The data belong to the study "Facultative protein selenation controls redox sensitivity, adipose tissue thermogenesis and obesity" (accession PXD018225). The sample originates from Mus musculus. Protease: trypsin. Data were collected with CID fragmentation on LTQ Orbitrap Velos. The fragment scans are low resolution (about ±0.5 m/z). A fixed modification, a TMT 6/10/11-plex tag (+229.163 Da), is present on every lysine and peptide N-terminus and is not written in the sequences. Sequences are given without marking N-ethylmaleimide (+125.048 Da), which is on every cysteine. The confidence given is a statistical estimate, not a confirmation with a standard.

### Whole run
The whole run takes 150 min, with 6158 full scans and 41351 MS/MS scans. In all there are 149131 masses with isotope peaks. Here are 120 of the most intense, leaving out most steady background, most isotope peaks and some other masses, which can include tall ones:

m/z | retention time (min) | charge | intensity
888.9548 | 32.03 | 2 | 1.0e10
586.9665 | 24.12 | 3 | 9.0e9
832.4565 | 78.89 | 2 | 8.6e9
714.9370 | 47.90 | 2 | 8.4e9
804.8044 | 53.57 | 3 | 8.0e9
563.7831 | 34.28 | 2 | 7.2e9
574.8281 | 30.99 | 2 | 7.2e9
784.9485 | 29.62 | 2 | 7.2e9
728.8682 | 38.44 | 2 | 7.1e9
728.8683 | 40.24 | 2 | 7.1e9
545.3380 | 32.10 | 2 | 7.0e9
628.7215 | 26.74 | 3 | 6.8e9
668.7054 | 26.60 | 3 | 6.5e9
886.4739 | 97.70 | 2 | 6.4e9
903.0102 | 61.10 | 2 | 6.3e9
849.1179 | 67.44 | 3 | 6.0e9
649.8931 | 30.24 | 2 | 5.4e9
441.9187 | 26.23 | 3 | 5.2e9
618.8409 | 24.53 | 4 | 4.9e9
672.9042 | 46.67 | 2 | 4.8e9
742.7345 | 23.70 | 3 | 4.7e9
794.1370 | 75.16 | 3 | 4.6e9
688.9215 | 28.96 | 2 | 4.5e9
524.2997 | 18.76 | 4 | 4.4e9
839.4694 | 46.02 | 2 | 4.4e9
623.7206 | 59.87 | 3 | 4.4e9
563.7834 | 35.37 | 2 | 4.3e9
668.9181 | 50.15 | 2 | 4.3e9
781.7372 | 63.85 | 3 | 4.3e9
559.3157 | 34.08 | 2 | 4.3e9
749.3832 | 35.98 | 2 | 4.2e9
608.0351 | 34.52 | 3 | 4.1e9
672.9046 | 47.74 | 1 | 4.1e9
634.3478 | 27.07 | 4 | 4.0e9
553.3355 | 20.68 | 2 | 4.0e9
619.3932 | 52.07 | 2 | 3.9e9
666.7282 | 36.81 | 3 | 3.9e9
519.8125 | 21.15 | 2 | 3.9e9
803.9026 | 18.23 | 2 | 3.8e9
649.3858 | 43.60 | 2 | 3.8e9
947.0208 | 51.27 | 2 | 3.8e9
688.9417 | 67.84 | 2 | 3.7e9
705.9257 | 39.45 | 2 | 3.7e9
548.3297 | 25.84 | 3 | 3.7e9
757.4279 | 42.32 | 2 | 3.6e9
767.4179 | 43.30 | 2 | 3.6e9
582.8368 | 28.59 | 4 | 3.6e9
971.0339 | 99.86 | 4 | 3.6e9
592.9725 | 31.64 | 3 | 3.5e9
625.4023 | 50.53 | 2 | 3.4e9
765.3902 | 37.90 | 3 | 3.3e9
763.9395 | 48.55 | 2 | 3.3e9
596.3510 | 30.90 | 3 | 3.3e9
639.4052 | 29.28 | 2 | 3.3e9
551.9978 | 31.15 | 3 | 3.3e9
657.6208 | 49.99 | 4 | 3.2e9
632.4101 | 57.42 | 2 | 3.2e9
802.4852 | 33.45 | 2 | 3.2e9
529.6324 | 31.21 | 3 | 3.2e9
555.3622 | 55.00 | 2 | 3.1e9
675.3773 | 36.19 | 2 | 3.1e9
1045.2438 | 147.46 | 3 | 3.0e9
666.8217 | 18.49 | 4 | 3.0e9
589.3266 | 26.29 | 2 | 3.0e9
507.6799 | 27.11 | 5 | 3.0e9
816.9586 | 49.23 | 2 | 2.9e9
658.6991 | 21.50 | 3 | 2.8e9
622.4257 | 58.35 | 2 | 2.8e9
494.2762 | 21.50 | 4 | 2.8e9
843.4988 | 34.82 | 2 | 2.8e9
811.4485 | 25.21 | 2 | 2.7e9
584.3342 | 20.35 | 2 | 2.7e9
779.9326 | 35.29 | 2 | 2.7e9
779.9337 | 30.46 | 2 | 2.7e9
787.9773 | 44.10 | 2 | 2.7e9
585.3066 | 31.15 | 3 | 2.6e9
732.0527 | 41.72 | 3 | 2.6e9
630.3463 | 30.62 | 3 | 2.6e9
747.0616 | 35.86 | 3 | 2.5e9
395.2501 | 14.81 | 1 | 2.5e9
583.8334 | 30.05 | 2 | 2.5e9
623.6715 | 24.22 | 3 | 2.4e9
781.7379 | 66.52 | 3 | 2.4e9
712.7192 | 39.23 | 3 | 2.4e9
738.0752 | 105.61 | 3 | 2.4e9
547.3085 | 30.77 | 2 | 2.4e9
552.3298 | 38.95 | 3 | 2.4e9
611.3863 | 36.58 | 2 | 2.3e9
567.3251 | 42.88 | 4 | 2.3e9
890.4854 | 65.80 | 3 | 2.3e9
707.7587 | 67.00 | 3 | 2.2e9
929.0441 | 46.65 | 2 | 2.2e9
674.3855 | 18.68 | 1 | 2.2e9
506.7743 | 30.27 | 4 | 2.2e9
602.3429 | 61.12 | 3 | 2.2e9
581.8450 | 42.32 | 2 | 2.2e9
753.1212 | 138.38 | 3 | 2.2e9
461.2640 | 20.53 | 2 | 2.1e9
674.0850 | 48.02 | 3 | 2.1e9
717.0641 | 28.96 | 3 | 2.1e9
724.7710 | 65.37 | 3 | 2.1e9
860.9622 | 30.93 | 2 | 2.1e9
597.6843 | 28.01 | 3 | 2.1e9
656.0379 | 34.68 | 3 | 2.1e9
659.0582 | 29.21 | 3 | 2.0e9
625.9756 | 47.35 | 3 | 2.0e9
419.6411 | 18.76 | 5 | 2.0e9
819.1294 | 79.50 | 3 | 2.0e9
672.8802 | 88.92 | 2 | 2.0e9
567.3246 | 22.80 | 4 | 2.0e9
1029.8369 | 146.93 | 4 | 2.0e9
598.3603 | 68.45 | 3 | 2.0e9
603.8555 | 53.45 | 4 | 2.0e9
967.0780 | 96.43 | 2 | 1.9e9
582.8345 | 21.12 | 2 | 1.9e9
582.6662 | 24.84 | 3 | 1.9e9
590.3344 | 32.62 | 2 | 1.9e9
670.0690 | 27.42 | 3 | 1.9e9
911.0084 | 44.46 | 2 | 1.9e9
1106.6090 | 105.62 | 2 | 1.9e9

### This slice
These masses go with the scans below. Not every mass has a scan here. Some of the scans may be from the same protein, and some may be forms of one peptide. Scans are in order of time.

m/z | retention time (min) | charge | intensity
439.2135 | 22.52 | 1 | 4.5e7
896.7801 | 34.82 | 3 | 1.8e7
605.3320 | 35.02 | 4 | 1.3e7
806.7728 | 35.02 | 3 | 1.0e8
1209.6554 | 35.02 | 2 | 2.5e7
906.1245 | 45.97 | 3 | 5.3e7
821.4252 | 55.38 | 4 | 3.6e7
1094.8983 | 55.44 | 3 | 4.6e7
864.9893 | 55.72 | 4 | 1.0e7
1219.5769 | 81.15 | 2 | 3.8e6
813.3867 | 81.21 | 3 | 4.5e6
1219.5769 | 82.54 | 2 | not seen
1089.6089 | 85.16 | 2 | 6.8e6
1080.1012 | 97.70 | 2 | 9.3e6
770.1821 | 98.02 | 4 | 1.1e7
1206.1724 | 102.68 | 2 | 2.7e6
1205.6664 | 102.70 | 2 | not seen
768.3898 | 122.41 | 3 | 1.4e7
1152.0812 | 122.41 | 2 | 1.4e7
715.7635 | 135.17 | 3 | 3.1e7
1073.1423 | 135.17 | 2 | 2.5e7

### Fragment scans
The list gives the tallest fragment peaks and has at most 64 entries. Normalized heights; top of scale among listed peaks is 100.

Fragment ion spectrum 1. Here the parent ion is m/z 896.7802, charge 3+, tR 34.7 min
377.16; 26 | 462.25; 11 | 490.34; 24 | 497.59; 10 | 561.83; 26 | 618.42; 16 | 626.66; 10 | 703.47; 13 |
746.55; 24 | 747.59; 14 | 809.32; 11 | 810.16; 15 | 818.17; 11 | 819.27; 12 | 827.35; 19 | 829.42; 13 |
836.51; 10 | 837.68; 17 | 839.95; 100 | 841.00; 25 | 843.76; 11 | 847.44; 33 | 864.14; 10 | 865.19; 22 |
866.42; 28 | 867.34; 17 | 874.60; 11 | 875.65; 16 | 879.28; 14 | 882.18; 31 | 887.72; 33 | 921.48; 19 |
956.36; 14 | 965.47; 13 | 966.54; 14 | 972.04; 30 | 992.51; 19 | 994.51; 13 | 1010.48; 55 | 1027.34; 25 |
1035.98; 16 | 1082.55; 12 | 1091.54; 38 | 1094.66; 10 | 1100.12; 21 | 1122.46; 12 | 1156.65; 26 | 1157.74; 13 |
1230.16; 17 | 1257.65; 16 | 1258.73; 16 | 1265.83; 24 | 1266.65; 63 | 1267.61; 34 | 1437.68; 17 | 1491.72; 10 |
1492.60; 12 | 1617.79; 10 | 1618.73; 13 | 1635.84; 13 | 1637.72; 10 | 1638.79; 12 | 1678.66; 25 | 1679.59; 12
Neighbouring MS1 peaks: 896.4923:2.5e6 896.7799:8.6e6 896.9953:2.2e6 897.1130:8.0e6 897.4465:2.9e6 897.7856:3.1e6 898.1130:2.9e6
Peak identities: no ion series assigned
Best hit: none found

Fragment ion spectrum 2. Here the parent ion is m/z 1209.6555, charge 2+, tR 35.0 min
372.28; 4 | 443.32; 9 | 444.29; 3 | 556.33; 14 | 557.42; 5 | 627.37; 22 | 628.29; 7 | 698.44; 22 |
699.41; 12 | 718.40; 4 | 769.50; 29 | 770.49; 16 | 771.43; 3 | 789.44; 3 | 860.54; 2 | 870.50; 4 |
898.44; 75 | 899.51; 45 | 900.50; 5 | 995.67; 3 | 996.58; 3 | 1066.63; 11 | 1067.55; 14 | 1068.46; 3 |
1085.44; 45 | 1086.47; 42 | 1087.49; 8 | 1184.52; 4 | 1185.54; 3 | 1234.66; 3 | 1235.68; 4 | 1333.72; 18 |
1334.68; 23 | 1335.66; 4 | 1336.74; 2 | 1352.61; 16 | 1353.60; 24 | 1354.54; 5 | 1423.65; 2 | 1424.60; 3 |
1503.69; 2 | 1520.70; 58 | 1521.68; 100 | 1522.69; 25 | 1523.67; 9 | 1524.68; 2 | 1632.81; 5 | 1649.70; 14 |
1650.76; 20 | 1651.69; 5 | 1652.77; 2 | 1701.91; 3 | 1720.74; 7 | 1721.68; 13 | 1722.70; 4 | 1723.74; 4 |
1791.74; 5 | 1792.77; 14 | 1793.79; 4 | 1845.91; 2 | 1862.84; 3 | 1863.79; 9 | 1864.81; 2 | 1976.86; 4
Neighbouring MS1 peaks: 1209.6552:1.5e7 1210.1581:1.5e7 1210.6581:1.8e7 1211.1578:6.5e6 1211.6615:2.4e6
Peak identities: {"b(2)": 372.28, "b(3)": 443.32, "b(3) 13C": 444.29, "b(4)": 556.33, "b(4) 13C": 557.42, "b(5)": 627.37, "b(6)": 698.44, "b(6) 13C": 699.41, "y(8)": 718.40, "b(7)": 769.50, "b(7) 13C": 770.49, "y(9)": 789.44, "y(10)": 860.54, "a(8)": 870.50, "b(8)": 898.44, "b(8) 13C": 899.51, "b(9)": 995.67, "b(10)": 1066.63, "y(12)-H2O": 1067.55, "y(12)": 1085.44, "y(13)": 1184.52, "y(13) 13C": 1185.54, "b(12)": 1234.66, "b(13)": 1333.72, "y(15)-H2O": 1334.68, "y(15)": 1352.61, "y(16)": 1423.65, "y(17)-NH3": 1503.69, "y(17)": 1520.70, "y(18)-NH3": 1632.81, "y(18)": 1649.70, "y(19)": 1720.74, "y(20)": 1791.74, "y(21)-NH3": 1845.91, "y(21)": 1862.84}
Best hit: AAALAAAEPAPAVPQAAGSGGPTSR
Match probability: 99%
Close rivals: none

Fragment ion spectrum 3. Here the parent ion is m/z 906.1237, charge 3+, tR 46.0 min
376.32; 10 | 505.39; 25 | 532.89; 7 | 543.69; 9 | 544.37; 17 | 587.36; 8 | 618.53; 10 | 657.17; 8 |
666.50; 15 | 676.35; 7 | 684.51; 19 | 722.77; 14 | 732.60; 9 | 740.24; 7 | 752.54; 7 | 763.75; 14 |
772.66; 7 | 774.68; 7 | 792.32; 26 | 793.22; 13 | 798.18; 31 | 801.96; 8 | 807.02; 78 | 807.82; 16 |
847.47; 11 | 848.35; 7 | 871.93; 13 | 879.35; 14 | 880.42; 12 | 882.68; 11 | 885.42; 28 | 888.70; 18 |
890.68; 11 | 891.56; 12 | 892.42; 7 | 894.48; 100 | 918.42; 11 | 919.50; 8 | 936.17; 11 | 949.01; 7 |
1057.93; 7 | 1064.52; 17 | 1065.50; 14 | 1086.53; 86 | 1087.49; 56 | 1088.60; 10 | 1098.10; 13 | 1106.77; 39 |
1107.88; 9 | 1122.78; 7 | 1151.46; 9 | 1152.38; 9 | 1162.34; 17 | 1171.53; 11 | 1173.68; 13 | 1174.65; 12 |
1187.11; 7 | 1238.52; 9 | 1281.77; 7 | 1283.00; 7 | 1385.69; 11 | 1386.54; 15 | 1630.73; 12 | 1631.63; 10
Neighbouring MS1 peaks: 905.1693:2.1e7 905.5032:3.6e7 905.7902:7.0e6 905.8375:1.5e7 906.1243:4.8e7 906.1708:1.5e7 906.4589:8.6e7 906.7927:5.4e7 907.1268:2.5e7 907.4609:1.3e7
Peak identities: {"y(1)": 376.32, "y(2)": 505.39, "b(8)++": 532.89, "y(8)++": 543.69, "y(9)++": 587.36, "y(3)": 618.53, "y(11)++": 666.50, "b(4)-NH3": 676.35, "b(11)-H2O++": 684.51, "y(4)": 732.60, "y(12)++": 740.24, "b(13)++": 772.66, "b(5)": 792.32, "b(5) 13C": 793.22, "b(14)-H2O++": 807.02, "y(5)": 847.47, "y(5) 13C": 848.35, "b(6)": 879.35, "y(6) or b(7)-H2O": 918.42, "b(8)": 1064.52, "b(8) 13C": 1065.50, "y(8)": 1086.53, "y(8) 13C": 1087.49, "b(20)++": 1106.77, "b(9)": 1151.46, "b(21)++": 1171.53, "y(9)": 1173.68, "b(10)": 1238.52, "b(11)": 1385.69, "b(14)": 1630.73, "b(14) 13C": 1631.63}
Best hit: FDSNVSGQSSFGTSPAADNIEK
Match probability: 99%
Close rivals: none

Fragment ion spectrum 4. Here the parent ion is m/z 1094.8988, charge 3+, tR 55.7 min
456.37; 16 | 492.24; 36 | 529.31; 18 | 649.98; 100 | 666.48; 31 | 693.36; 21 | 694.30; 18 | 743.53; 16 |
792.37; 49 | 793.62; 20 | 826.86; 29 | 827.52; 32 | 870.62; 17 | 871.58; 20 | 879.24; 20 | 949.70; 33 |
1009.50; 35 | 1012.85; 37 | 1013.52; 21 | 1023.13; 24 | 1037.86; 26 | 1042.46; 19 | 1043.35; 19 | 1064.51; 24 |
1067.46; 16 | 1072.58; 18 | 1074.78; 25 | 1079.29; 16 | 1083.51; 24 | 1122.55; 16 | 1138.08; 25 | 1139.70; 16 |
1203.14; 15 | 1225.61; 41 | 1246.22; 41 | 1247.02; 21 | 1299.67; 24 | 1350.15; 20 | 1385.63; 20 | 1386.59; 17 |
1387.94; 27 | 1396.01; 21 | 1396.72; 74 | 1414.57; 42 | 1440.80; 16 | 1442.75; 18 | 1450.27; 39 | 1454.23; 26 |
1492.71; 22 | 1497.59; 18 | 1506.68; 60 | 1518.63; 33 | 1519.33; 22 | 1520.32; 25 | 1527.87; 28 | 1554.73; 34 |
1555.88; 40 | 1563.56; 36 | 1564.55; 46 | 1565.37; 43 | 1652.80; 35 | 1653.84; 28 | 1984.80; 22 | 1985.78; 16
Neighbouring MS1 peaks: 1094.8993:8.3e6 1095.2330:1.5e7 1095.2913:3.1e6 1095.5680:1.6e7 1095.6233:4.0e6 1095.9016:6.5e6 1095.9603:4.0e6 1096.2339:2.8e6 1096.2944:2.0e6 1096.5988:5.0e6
Compared with scan 3, this peptide measures about 566.33 Da heavier. Shared peaks include that scan's b(5), b(6), b(8) and b(11). Shifted by that mass, divided by the ion's charge: that scan's y(8) to 1652.80 (y(13) here), y(8)++ to 826.86 (y(13)++ here), y(9)++ to 870.62 (y(14)++ here), y(11)++ to 949.70 (y(16)++ here), y(12)++ to 1023.13 (y(17)++ here).
Peak identities: {"y(4)": 456.37, "b(2)": 492.24, "y(9)++": 649.98, "b(4)": 693.36, "b(5)": 792.37, "y(13)++": 826.86, "y(14)++": 870.62, "b(6)": 879.24, "y(16)++": 949.70, "y(17)++": 1023.13, "b(8)": 1064.51, "y(22)++": 1246.22, "b(22)++": 1350.15, "b(11)": 1385.63, "b(11) 13C": 1386.59, "y(25)++": 1396.01, "b(23)++": 1414.57, "b(24)-H2O++": 1440.80, "b(12)": 1442.75, "b(25)++": 1506.68, "b(26)++": 1554.73, "y(12)": 1555.88, "y(13)": 1652.80, "y(13) 13C": 1653.84, "b(18)": 1984.80, "b(18) 13C": 1985.78}
Best hit: FDSNVSGQSSFGTSPAADNIEKEALPR
Match probability: 99%
Close rivals: none

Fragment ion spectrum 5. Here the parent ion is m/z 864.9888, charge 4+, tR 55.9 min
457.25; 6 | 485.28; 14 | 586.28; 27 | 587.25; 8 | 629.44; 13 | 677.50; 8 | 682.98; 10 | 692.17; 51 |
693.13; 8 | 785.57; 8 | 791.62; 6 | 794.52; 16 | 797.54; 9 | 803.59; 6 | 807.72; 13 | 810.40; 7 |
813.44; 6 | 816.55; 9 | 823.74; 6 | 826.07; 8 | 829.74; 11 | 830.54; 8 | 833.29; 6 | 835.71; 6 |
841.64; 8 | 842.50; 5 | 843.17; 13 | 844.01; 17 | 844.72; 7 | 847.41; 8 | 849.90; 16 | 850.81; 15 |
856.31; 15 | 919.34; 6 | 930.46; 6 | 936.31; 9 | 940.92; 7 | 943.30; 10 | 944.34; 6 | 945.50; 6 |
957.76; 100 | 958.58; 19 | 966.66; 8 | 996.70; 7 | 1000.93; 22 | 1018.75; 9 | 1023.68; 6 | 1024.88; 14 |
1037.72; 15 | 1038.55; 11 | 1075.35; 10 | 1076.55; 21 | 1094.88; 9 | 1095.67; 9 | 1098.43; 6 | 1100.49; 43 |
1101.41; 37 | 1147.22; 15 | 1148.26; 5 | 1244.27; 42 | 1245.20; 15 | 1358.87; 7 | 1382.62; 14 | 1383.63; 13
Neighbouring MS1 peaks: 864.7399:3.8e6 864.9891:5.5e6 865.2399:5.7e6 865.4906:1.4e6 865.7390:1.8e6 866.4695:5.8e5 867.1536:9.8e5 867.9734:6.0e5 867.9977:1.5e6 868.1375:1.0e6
Peak identities: {"b(2)": 457.25, "b(7)++": 485.28, "y(5)": 586.28, "y(5) 13C": 587.25, "b(4)": 629.44, "b(16)+++ or y(12)++": 692.17, "y(20)+++": 797.54, "b(6)": 813.44, "b(15)-H2O++": 849.90, "y(24)+++": 943.30, "b(23)+++": 957.76, "b(25)+++": 1024.88, "b(16)++": 1037.72, "y(9)": 1075.35, "b(27)+++": 1094.88, "y(18)++": 1098.43, "y(19)++": 1147.22, "y(21)++": 1244.27, "y(12)": 1382.62, "y(12) 13C": 1383.63}
Best hit: NITAPSRPPPGLTGQKPPLSTWDNSPLR isolated at M+1
Match probability: 99%
Close rivals: none

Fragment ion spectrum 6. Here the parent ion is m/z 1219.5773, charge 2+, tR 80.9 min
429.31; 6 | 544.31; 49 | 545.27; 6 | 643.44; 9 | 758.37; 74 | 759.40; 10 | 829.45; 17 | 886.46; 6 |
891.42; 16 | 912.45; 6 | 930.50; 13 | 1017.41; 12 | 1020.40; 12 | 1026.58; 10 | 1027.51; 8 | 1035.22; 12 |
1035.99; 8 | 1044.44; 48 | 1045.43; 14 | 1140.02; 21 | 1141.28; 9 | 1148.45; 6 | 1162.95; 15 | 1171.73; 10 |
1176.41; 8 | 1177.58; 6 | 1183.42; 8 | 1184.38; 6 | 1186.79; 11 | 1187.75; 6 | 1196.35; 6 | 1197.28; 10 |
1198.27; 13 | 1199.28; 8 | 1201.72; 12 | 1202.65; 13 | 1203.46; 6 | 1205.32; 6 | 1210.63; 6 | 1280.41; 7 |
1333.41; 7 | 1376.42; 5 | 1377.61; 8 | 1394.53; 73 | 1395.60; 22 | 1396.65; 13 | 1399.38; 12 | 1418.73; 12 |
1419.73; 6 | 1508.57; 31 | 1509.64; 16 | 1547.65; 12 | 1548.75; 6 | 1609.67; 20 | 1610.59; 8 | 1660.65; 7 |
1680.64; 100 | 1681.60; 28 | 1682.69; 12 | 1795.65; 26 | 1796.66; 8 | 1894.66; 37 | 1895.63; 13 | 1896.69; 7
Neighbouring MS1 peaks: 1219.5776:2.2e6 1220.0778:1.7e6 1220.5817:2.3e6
Peak identities: {"b(2)": 429.31, "b(3)": 544.31, "b(3) 13C": 545.27, "b(4)": 643.44, "b(5)": 758.37, "b(5) 13C": 759.40, "b(6)": 829.45, "y(6)": 891.42, "b(7)-H2O": 912.45, "b(7)": 930.50, "y(7)": 1020.40, "b(8)-H2O": 1026.58, "b(8)": 1044.44, "b(8) 13C": 1045.43, "b(9)": 1141.28, "y(8)": 1183.42, "y(8) 13C": 1184.38, "p-H2O++": 1210.63, "y(9)-NH3": 1280.41, "y(10)-H2O": 1376.42, "y(10)-NH3": 1377.61, "y(10)": 1394.53, "y(10) 13C": 1395.60, "b(11)": 1418.73, "b(11) 13C": 1419.73, "y(11)": 1508.57, "y(11) 13C": 1509.64, "b(12)": 1547.65, "b(12) 13C": 1548.75, "y(12)": 1609.67, "y(12) 13C": 1610.59, "b(13)": 1660.65, "y(13)": 1680.64, "y(13) 13C": 1681.60, "y(14)": 1795.65, "y(14) 13C": 1796.66, "y(15)": 1894.66, "y(15) 13C": 1895.63}
Best hit: AQDVDATNPNYEIMCMIR
Match probability: 99%
Close rivals: none

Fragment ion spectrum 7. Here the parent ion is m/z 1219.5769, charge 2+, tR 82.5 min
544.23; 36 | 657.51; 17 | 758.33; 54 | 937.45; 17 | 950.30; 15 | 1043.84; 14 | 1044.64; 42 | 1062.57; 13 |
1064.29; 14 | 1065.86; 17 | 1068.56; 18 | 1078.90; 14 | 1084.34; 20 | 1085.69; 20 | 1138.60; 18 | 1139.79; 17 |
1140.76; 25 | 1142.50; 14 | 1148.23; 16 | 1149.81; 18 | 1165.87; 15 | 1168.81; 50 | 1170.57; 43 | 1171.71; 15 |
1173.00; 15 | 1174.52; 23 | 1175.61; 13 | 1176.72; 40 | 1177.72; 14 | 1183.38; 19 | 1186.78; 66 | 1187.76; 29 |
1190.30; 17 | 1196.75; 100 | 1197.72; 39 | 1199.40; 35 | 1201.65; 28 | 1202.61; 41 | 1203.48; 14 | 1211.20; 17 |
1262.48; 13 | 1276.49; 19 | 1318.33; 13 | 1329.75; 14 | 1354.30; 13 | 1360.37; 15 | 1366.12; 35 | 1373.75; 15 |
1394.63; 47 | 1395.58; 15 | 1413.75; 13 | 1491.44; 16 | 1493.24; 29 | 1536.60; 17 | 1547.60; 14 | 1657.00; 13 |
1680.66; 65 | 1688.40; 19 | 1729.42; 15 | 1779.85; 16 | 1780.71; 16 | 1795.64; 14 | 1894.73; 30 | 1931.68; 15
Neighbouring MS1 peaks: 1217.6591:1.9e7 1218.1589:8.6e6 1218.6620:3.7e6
The same precursor as scan 6, but 2 min later. Recurring here: that scan's b(5), b(8), b(12), y(8), y(10), y(13), y(14) and y(15).
Peak identities: {"b(3)": 544.23, "b(5)": 758.33, "b(8)": 1044.64, "y(8)": 1183.38, "y(10)": 1394.63, "y(10) 13C": 1395.58, "b(12)": 1547.60, "y(13)": 1680.66, "y(14)": 1795.64, "y(15)": 1894.73}
Best hit: AQDVDATNPNYEIMCMIR
Match probability: 90%
Close rivals: none

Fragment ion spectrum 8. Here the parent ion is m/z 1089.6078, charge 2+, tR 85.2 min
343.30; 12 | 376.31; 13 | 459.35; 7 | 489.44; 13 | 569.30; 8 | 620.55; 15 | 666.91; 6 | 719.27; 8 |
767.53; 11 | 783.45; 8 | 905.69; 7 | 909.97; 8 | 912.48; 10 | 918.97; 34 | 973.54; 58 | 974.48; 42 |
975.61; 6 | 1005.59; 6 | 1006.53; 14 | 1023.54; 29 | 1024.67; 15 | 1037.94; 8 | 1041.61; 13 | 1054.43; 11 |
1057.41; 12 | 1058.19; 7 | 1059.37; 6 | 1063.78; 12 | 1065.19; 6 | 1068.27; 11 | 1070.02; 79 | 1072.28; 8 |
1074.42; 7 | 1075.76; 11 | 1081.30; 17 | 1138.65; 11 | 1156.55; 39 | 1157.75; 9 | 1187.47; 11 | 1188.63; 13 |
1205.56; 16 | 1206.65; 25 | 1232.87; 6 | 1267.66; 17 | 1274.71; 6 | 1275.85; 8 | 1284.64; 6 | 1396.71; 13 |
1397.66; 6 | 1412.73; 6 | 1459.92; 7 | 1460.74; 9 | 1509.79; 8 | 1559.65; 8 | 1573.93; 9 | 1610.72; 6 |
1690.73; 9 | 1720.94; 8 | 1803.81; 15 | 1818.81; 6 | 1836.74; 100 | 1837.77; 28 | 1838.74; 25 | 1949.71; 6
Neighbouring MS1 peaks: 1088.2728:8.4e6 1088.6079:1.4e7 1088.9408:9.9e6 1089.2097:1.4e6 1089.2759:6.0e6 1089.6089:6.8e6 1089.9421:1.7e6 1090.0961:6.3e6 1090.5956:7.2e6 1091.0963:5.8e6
Peak identities: {"y(1)": 376.31, "b(2)": 459.35, "y(2)": 489.44, "b(4)": 719.27, "y(6)": 973.54, "y(6) 13C": 974.48, "b(8)-H2O": 1074.42, "y(8) or b(9)-H2O": 1187.47, "b(9)-NH3": 1188.63, "b(9)": 1205.56, "b(10)-H2O": 1284.64, "y(11)": 1459.92, "a(11)": 1460.74}
Best hit: NDFIGQSTIPWNSLK
Match probability: 99%
Close rivals: none

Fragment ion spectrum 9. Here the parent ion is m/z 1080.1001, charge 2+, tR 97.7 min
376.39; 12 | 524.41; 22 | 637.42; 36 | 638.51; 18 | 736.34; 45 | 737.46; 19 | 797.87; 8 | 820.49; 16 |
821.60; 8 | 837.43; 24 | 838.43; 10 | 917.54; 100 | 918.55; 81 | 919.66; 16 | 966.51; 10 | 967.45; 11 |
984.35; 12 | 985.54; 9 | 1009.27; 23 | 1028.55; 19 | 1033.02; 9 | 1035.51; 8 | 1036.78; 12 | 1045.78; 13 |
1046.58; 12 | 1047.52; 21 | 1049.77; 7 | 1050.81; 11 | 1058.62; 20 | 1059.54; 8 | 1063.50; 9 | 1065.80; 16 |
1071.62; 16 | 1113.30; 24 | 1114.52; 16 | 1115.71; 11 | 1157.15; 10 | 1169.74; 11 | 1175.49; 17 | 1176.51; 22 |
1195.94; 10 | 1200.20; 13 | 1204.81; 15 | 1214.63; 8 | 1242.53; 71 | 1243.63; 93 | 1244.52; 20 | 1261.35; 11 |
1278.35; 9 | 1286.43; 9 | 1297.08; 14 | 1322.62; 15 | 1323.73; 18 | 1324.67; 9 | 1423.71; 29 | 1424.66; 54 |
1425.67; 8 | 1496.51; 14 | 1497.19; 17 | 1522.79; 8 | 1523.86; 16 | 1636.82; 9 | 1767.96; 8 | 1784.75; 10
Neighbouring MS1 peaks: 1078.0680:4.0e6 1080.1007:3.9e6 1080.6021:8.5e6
Peak identities: {"b(3)": 637.42, "b(3) 13C": 638.51, "b(4)": 736.34, "b(4) 13C": 737.46, "y(5)": 820.49, "y(5) 13C": 821.60, "b(5)": 837.43, "b(5) 13C": 838.43, "y(6)": 917.54, "b(6)-H2O": 966.51, "b(6)": 984.35, "b(6) 13C": 985.54, "y(7)-H2O": 1028.55, "y(7)": 1046.58, "y(8)": 1175.49, "a(8)": 1214.63, "b(8)": 1242.53, "y(9)": 1322.62, "y(10)": 1423.71, "y(11)": 1522.79}
Best hit: YMLVTFEEPPYAIK
Match probability: 99%
Close rivals: none

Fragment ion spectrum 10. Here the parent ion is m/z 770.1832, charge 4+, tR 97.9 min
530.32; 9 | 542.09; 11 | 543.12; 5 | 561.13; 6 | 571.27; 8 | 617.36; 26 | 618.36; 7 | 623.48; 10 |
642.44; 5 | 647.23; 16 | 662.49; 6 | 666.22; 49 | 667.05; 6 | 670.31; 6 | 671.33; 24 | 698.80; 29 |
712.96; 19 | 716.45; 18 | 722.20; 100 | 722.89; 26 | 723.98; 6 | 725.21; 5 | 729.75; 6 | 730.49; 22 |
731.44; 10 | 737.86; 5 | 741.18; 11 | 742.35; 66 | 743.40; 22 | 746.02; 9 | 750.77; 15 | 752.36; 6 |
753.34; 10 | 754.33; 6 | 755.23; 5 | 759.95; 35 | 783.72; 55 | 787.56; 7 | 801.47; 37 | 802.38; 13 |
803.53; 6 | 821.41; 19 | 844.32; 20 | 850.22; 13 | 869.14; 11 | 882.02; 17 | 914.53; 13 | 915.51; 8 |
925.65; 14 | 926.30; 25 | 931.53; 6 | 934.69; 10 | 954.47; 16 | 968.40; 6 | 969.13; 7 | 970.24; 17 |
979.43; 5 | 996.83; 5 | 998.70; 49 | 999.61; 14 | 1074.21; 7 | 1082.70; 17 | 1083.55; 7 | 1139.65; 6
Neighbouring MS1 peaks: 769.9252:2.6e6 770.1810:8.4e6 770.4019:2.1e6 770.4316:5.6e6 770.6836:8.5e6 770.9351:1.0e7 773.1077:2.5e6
Peak identities: {"y(4)": 530.32, "y(10)++": 542.09, "y(5)": 617.36, "y(5) 13C": 618.36, "b(14)+++": 647.23, "b(15)+++": 666.22, "y(13)++": 670.31, "b(17)+++": 722.20, "y(6)": 730.49, "y(6) 13C": 731.44, "b(10)++": 741.18, "b(18)+++": 759.95, "b(19)+++": 783.72, "y(7)": 801.47, "y(7) 13C": 802.38, "b(20)+++": 821.41, "y(8)": 914.53, "y(8) 13C": 915.51, "b(13)-H2O++ or b(23)+++": 925.65, "b(6)": 931.53, "b(13)++": 934.69, "b(14)++": 970.24, "b(15)++": 998.70, "y(10) or b(17)++": 1082.70, "y(11)": 1139.65}
Best hit: LVTFLQHQQREEEAGPALALSLIER
Match probability: 99%
Close rivals: none

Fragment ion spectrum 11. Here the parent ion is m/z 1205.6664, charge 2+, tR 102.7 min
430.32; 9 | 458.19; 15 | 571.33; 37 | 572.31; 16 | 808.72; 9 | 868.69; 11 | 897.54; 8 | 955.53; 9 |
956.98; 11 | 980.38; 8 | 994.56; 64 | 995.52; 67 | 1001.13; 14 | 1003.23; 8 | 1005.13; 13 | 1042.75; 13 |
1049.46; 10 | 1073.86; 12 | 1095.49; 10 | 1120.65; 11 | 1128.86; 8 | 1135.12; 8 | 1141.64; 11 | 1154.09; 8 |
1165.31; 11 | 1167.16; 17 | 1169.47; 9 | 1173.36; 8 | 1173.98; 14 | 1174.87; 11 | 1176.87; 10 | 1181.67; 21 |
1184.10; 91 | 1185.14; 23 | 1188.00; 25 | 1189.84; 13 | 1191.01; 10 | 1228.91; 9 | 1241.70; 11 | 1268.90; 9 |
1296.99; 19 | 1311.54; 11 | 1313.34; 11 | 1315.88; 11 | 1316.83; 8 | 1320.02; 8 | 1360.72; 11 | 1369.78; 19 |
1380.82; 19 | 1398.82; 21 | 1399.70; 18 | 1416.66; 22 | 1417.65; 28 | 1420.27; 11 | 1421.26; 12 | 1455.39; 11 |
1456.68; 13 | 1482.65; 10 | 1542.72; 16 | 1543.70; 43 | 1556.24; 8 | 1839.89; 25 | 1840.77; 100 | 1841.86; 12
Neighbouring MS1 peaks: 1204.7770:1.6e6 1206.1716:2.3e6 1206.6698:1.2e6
Peak identities: {"a(2)": 430.32, "b(2)": 458.19, "b(3)": 571.33, "b(3) 13C": 572.31, "y(9)": 897.54, "b(7)": 955.53, "y(10)": 994.56, "y(11)": 1095.49, "b(11)": 1416.66, "y(15)": 1542.72, "y(18)": 1839.89}
Best hit: DLLPTVSSWSTPPPSSLAGLR
Match probability: 90%
Close rivals: none

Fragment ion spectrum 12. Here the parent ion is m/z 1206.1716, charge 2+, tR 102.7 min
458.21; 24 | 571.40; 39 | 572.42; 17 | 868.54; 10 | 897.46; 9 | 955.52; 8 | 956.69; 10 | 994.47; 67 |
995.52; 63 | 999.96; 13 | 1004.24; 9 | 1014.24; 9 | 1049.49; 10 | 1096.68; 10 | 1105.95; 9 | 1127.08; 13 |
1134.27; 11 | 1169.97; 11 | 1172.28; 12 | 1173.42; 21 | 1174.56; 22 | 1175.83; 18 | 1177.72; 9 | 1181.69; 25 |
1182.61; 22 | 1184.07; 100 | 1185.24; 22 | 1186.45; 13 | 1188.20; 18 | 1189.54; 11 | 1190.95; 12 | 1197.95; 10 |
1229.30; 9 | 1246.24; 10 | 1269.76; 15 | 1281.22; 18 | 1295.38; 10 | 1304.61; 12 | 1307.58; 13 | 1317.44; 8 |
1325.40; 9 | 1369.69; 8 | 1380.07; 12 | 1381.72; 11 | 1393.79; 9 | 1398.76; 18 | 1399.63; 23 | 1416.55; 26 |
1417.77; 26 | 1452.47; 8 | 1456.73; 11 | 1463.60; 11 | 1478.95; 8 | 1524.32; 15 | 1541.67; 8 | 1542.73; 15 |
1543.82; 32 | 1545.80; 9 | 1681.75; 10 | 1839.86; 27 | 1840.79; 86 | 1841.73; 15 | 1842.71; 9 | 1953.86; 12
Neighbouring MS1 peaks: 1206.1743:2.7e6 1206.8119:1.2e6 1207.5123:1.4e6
Peak identities: {"b(2)": 458.21, "b(3)": 571.40, "b(3) 13C": 572.42, "b(6)": 868.54, "y(9)": 897.46, "b(7)": 955.52, "y(10)": 994.47, "y(12)": 1182.61, "b(11)-H2O": 1398.76, "b(11)": 1416.55, "y(15)": 1542.73, "y(18)": 1839.86}
Best hit: DLLPTVSSWSTPPPSSLAGLR isolated at M+1
Match probability: 90%
Close rivals: none

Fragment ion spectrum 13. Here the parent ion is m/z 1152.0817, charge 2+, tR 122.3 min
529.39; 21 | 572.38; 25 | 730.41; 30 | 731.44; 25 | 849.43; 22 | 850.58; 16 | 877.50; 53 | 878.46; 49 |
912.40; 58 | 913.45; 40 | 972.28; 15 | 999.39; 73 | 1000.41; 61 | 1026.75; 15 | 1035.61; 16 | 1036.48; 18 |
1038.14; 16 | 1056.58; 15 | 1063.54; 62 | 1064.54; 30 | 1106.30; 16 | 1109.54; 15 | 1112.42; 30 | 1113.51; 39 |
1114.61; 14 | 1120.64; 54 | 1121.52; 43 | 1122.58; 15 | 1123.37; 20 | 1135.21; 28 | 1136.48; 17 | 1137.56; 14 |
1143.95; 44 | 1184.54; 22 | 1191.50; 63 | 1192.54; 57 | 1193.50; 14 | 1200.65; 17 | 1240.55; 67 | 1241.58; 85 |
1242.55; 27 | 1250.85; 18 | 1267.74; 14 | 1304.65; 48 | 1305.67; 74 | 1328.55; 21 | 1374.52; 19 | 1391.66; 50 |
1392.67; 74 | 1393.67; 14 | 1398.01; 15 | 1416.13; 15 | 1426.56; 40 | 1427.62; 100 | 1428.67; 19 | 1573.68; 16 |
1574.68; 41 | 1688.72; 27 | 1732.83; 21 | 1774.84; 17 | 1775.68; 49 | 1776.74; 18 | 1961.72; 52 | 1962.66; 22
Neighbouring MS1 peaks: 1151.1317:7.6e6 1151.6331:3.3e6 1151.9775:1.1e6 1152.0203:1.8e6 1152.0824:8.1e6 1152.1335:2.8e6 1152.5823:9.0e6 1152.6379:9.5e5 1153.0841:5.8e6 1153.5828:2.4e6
Peak identities: {"b(2)": 529.39, "y(4)": 572.38, "b(4)": 730.41, "a(5)": 849.43, "b(5)": 877.50, "y(7)": 912.40, "y(7) 13C": 913.45, "y(8)": 999.39, "a(6)": 1035.61, "b(6)": 1063.54, "b(6) 13C": 1064.54, "y(9)": 1112.42, "b(7)": 1120.64, "b(7) 13C": 1121.52, "b(8)": 1191.50, "b(8) 13C": 1192.54, "y(11)": 1240.55, "b(9)": 1304.65, "b(10)": 1391.66, "y(12)": 1426.56, "y(13)": 1573.68, "y(15)": 1774.84}
Best hit: LWSNFWGALSPNEYYAR
Match probability: 99%
Close rivals: none

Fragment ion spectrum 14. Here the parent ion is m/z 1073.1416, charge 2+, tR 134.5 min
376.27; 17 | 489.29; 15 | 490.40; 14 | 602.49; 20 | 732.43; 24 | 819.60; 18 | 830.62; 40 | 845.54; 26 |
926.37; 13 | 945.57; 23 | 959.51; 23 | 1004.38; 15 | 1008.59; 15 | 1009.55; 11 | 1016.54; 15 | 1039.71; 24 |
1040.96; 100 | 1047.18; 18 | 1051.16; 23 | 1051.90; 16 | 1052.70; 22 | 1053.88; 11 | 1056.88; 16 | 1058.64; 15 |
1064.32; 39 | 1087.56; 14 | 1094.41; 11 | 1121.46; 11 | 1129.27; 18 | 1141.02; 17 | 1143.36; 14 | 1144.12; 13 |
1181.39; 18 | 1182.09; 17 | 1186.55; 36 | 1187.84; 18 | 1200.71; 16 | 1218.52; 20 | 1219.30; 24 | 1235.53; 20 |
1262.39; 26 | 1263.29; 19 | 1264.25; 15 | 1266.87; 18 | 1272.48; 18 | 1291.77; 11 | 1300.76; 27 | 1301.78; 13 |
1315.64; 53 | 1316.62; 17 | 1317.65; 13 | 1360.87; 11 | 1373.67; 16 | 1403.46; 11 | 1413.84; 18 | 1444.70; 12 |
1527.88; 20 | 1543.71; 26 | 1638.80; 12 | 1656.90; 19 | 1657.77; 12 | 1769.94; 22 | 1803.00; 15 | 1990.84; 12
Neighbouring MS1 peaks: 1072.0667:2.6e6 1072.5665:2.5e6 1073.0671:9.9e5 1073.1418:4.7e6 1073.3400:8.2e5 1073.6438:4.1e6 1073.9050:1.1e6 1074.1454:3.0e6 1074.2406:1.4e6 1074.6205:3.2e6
Peak identities: {"y(1)": 376.27, "y(2)": 489.29, "y(3)": 602.49, "b(4)": 732.43, "y(13)-H2O++": 819.60, "y(5)": 830.62, "b(5)": 845.54, "y(6)": 945.57, "b(6)": 959.51, "b(7)": 1016.54, "y(7)": 1058.64, "p-H2O++": 1064.32, "b(8)": 1087.56, "y(9)": 1186.55, "b(9)": 1200.71, "y(10)": 1300.76, "y(10) 13C": 1301.78, "b(10)": 1315.64, "b(10) 13C": 1316.62, "y(11)": 1413.84, "b(11)": 1444.70, "y(12)": 1527.88, "b(12)": 1543.71, "b(13)-H2O": 1638.80, "b(13)": 1656.90, "b(13) 13C": 1657.77, "b(14)": 1769.94, "y(14)": 1803.00}
Best hit: IFQNLNGALDEVILK
Match probability: 99%
Close rivals: none

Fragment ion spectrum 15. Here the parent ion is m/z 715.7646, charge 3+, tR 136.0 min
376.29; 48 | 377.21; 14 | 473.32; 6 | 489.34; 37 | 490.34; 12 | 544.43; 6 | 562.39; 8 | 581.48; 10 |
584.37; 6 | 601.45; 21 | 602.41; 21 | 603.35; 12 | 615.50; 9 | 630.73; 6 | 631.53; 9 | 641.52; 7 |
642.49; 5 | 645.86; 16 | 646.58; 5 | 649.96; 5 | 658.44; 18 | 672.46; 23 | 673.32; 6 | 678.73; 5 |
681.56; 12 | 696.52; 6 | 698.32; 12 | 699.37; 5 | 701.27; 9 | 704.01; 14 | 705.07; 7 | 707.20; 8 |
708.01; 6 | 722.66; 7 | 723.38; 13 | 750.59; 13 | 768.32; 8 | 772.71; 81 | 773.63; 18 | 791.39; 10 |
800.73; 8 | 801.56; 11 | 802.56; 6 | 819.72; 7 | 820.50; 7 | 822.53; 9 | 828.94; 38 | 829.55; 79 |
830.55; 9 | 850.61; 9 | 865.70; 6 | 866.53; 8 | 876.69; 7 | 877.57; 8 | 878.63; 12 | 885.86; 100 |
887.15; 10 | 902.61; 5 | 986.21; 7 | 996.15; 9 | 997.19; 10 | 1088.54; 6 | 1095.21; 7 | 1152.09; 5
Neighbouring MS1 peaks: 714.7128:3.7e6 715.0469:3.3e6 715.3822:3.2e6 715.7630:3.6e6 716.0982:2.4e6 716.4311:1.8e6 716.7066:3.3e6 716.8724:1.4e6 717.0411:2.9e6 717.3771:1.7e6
Peak identities: {"y(1)": 376.29, "y(1) 13C": 377.21, "y(2)": 489.34, "b(8)++": 544.43, "b(10)++": 658.44, "y(4)": 701.27, "b(11)++": 723.38, "b(12)++": 772.71, "b(13)++ or y(13)++": 828.94, "b(14)-H2O++": 876.69, "b(14)++": 885.86}
Best hit: IFQNLNGALDEVILK
Match probability: 99%
Close rivals: none

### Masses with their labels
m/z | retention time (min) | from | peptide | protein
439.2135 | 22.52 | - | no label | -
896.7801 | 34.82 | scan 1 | no label | -
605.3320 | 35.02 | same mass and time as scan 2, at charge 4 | AAALAAAEPAPAVPQAAGSGGPTSR | Slc25a16
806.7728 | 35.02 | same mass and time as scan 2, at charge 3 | AAALAAAEPAPAVPQAAGSGGPTSR | Slc25a16
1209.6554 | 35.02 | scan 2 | AAALAAAEPAPAVPQAAGSGGPTSR | Slc25a16
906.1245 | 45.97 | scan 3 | FDSNVSGQSSFGTSPAADNIEK | Ociad1
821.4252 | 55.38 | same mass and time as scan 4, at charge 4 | FDSNVSGQSSFGTSPAADNIEKEALPR | Ociad1
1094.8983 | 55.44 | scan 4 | FDSNVSGQSSFGTSPAADNIEKEALPR | Ociad1
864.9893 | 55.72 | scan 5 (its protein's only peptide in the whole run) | NITAPSRPPPGLTGQKPPLSTWDNSPLR isolated at M+1 | Tnrc6a (rests on one peptide)
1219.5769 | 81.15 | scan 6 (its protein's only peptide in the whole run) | AQDVDATNPNYEIMCMIR | Kif2a (rests on one peptide)
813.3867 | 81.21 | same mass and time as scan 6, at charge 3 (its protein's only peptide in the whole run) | AQDVDATNPNYEIMCMIR | Kif2a (rests on one peptide)
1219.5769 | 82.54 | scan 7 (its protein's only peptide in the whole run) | AQDVDATNPNYEIMCMIR | Kif2a (rests on one peptide)
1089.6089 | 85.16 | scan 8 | NDFIGQSTIPWNSLK | Plcd1
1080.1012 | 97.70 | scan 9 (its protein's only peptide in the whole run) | YMLVTFEEPPYAIK | Ints6 (rests on one peptide)
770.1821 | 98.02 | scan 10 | LVTFLQHQQREEEAGPALALSLIER | Plcd1
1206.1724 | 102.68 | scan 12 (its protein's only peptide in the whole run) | DLLPTVSSWSTPPPSSLAGLR isolated at M+1 | Psrc1 (rests on one peptide)
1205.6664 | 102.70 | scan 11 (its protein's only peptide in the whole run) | DLLPTVSSWSTPPPSSLAGLR | Psrc1 (rests on one peptide)
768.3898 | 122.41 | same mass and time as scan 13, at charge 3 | LWSNFWGALSPNEYYAR | Plod3
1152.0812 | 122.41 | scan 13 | LWSNFWGALSPNEYYAR | Plod3
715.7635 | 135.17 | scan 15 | IFQNLNGALDEVILK | Plod3
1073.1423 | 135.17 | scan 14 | IFQNLNGALDEVILK | Plod3

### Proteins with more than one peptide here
- Scans 3 and 4: 2 peptides of OCIA domain-containing protein 1 (Ociad1, Q9CRD0). These scans cover residues 134-160 of its 247 residues.
- Scans 8 and 10: 2 peptides of 1-phosphatidylinositol 4,5-bisphosphate phosphodiesterase delta-1 (Plcd1, Q8R3B1). These scans cover residues 233-257 and 713-727 of its 756 residues.
- Scans 13, 14 and 15: 2 peptides of Multifunctional procollagen lysine hydroxylase and glycosyltransferase LH3 (Plod3, Q9R0E1). These scans cover residues 221-235 and 427-443 of its 741 residues.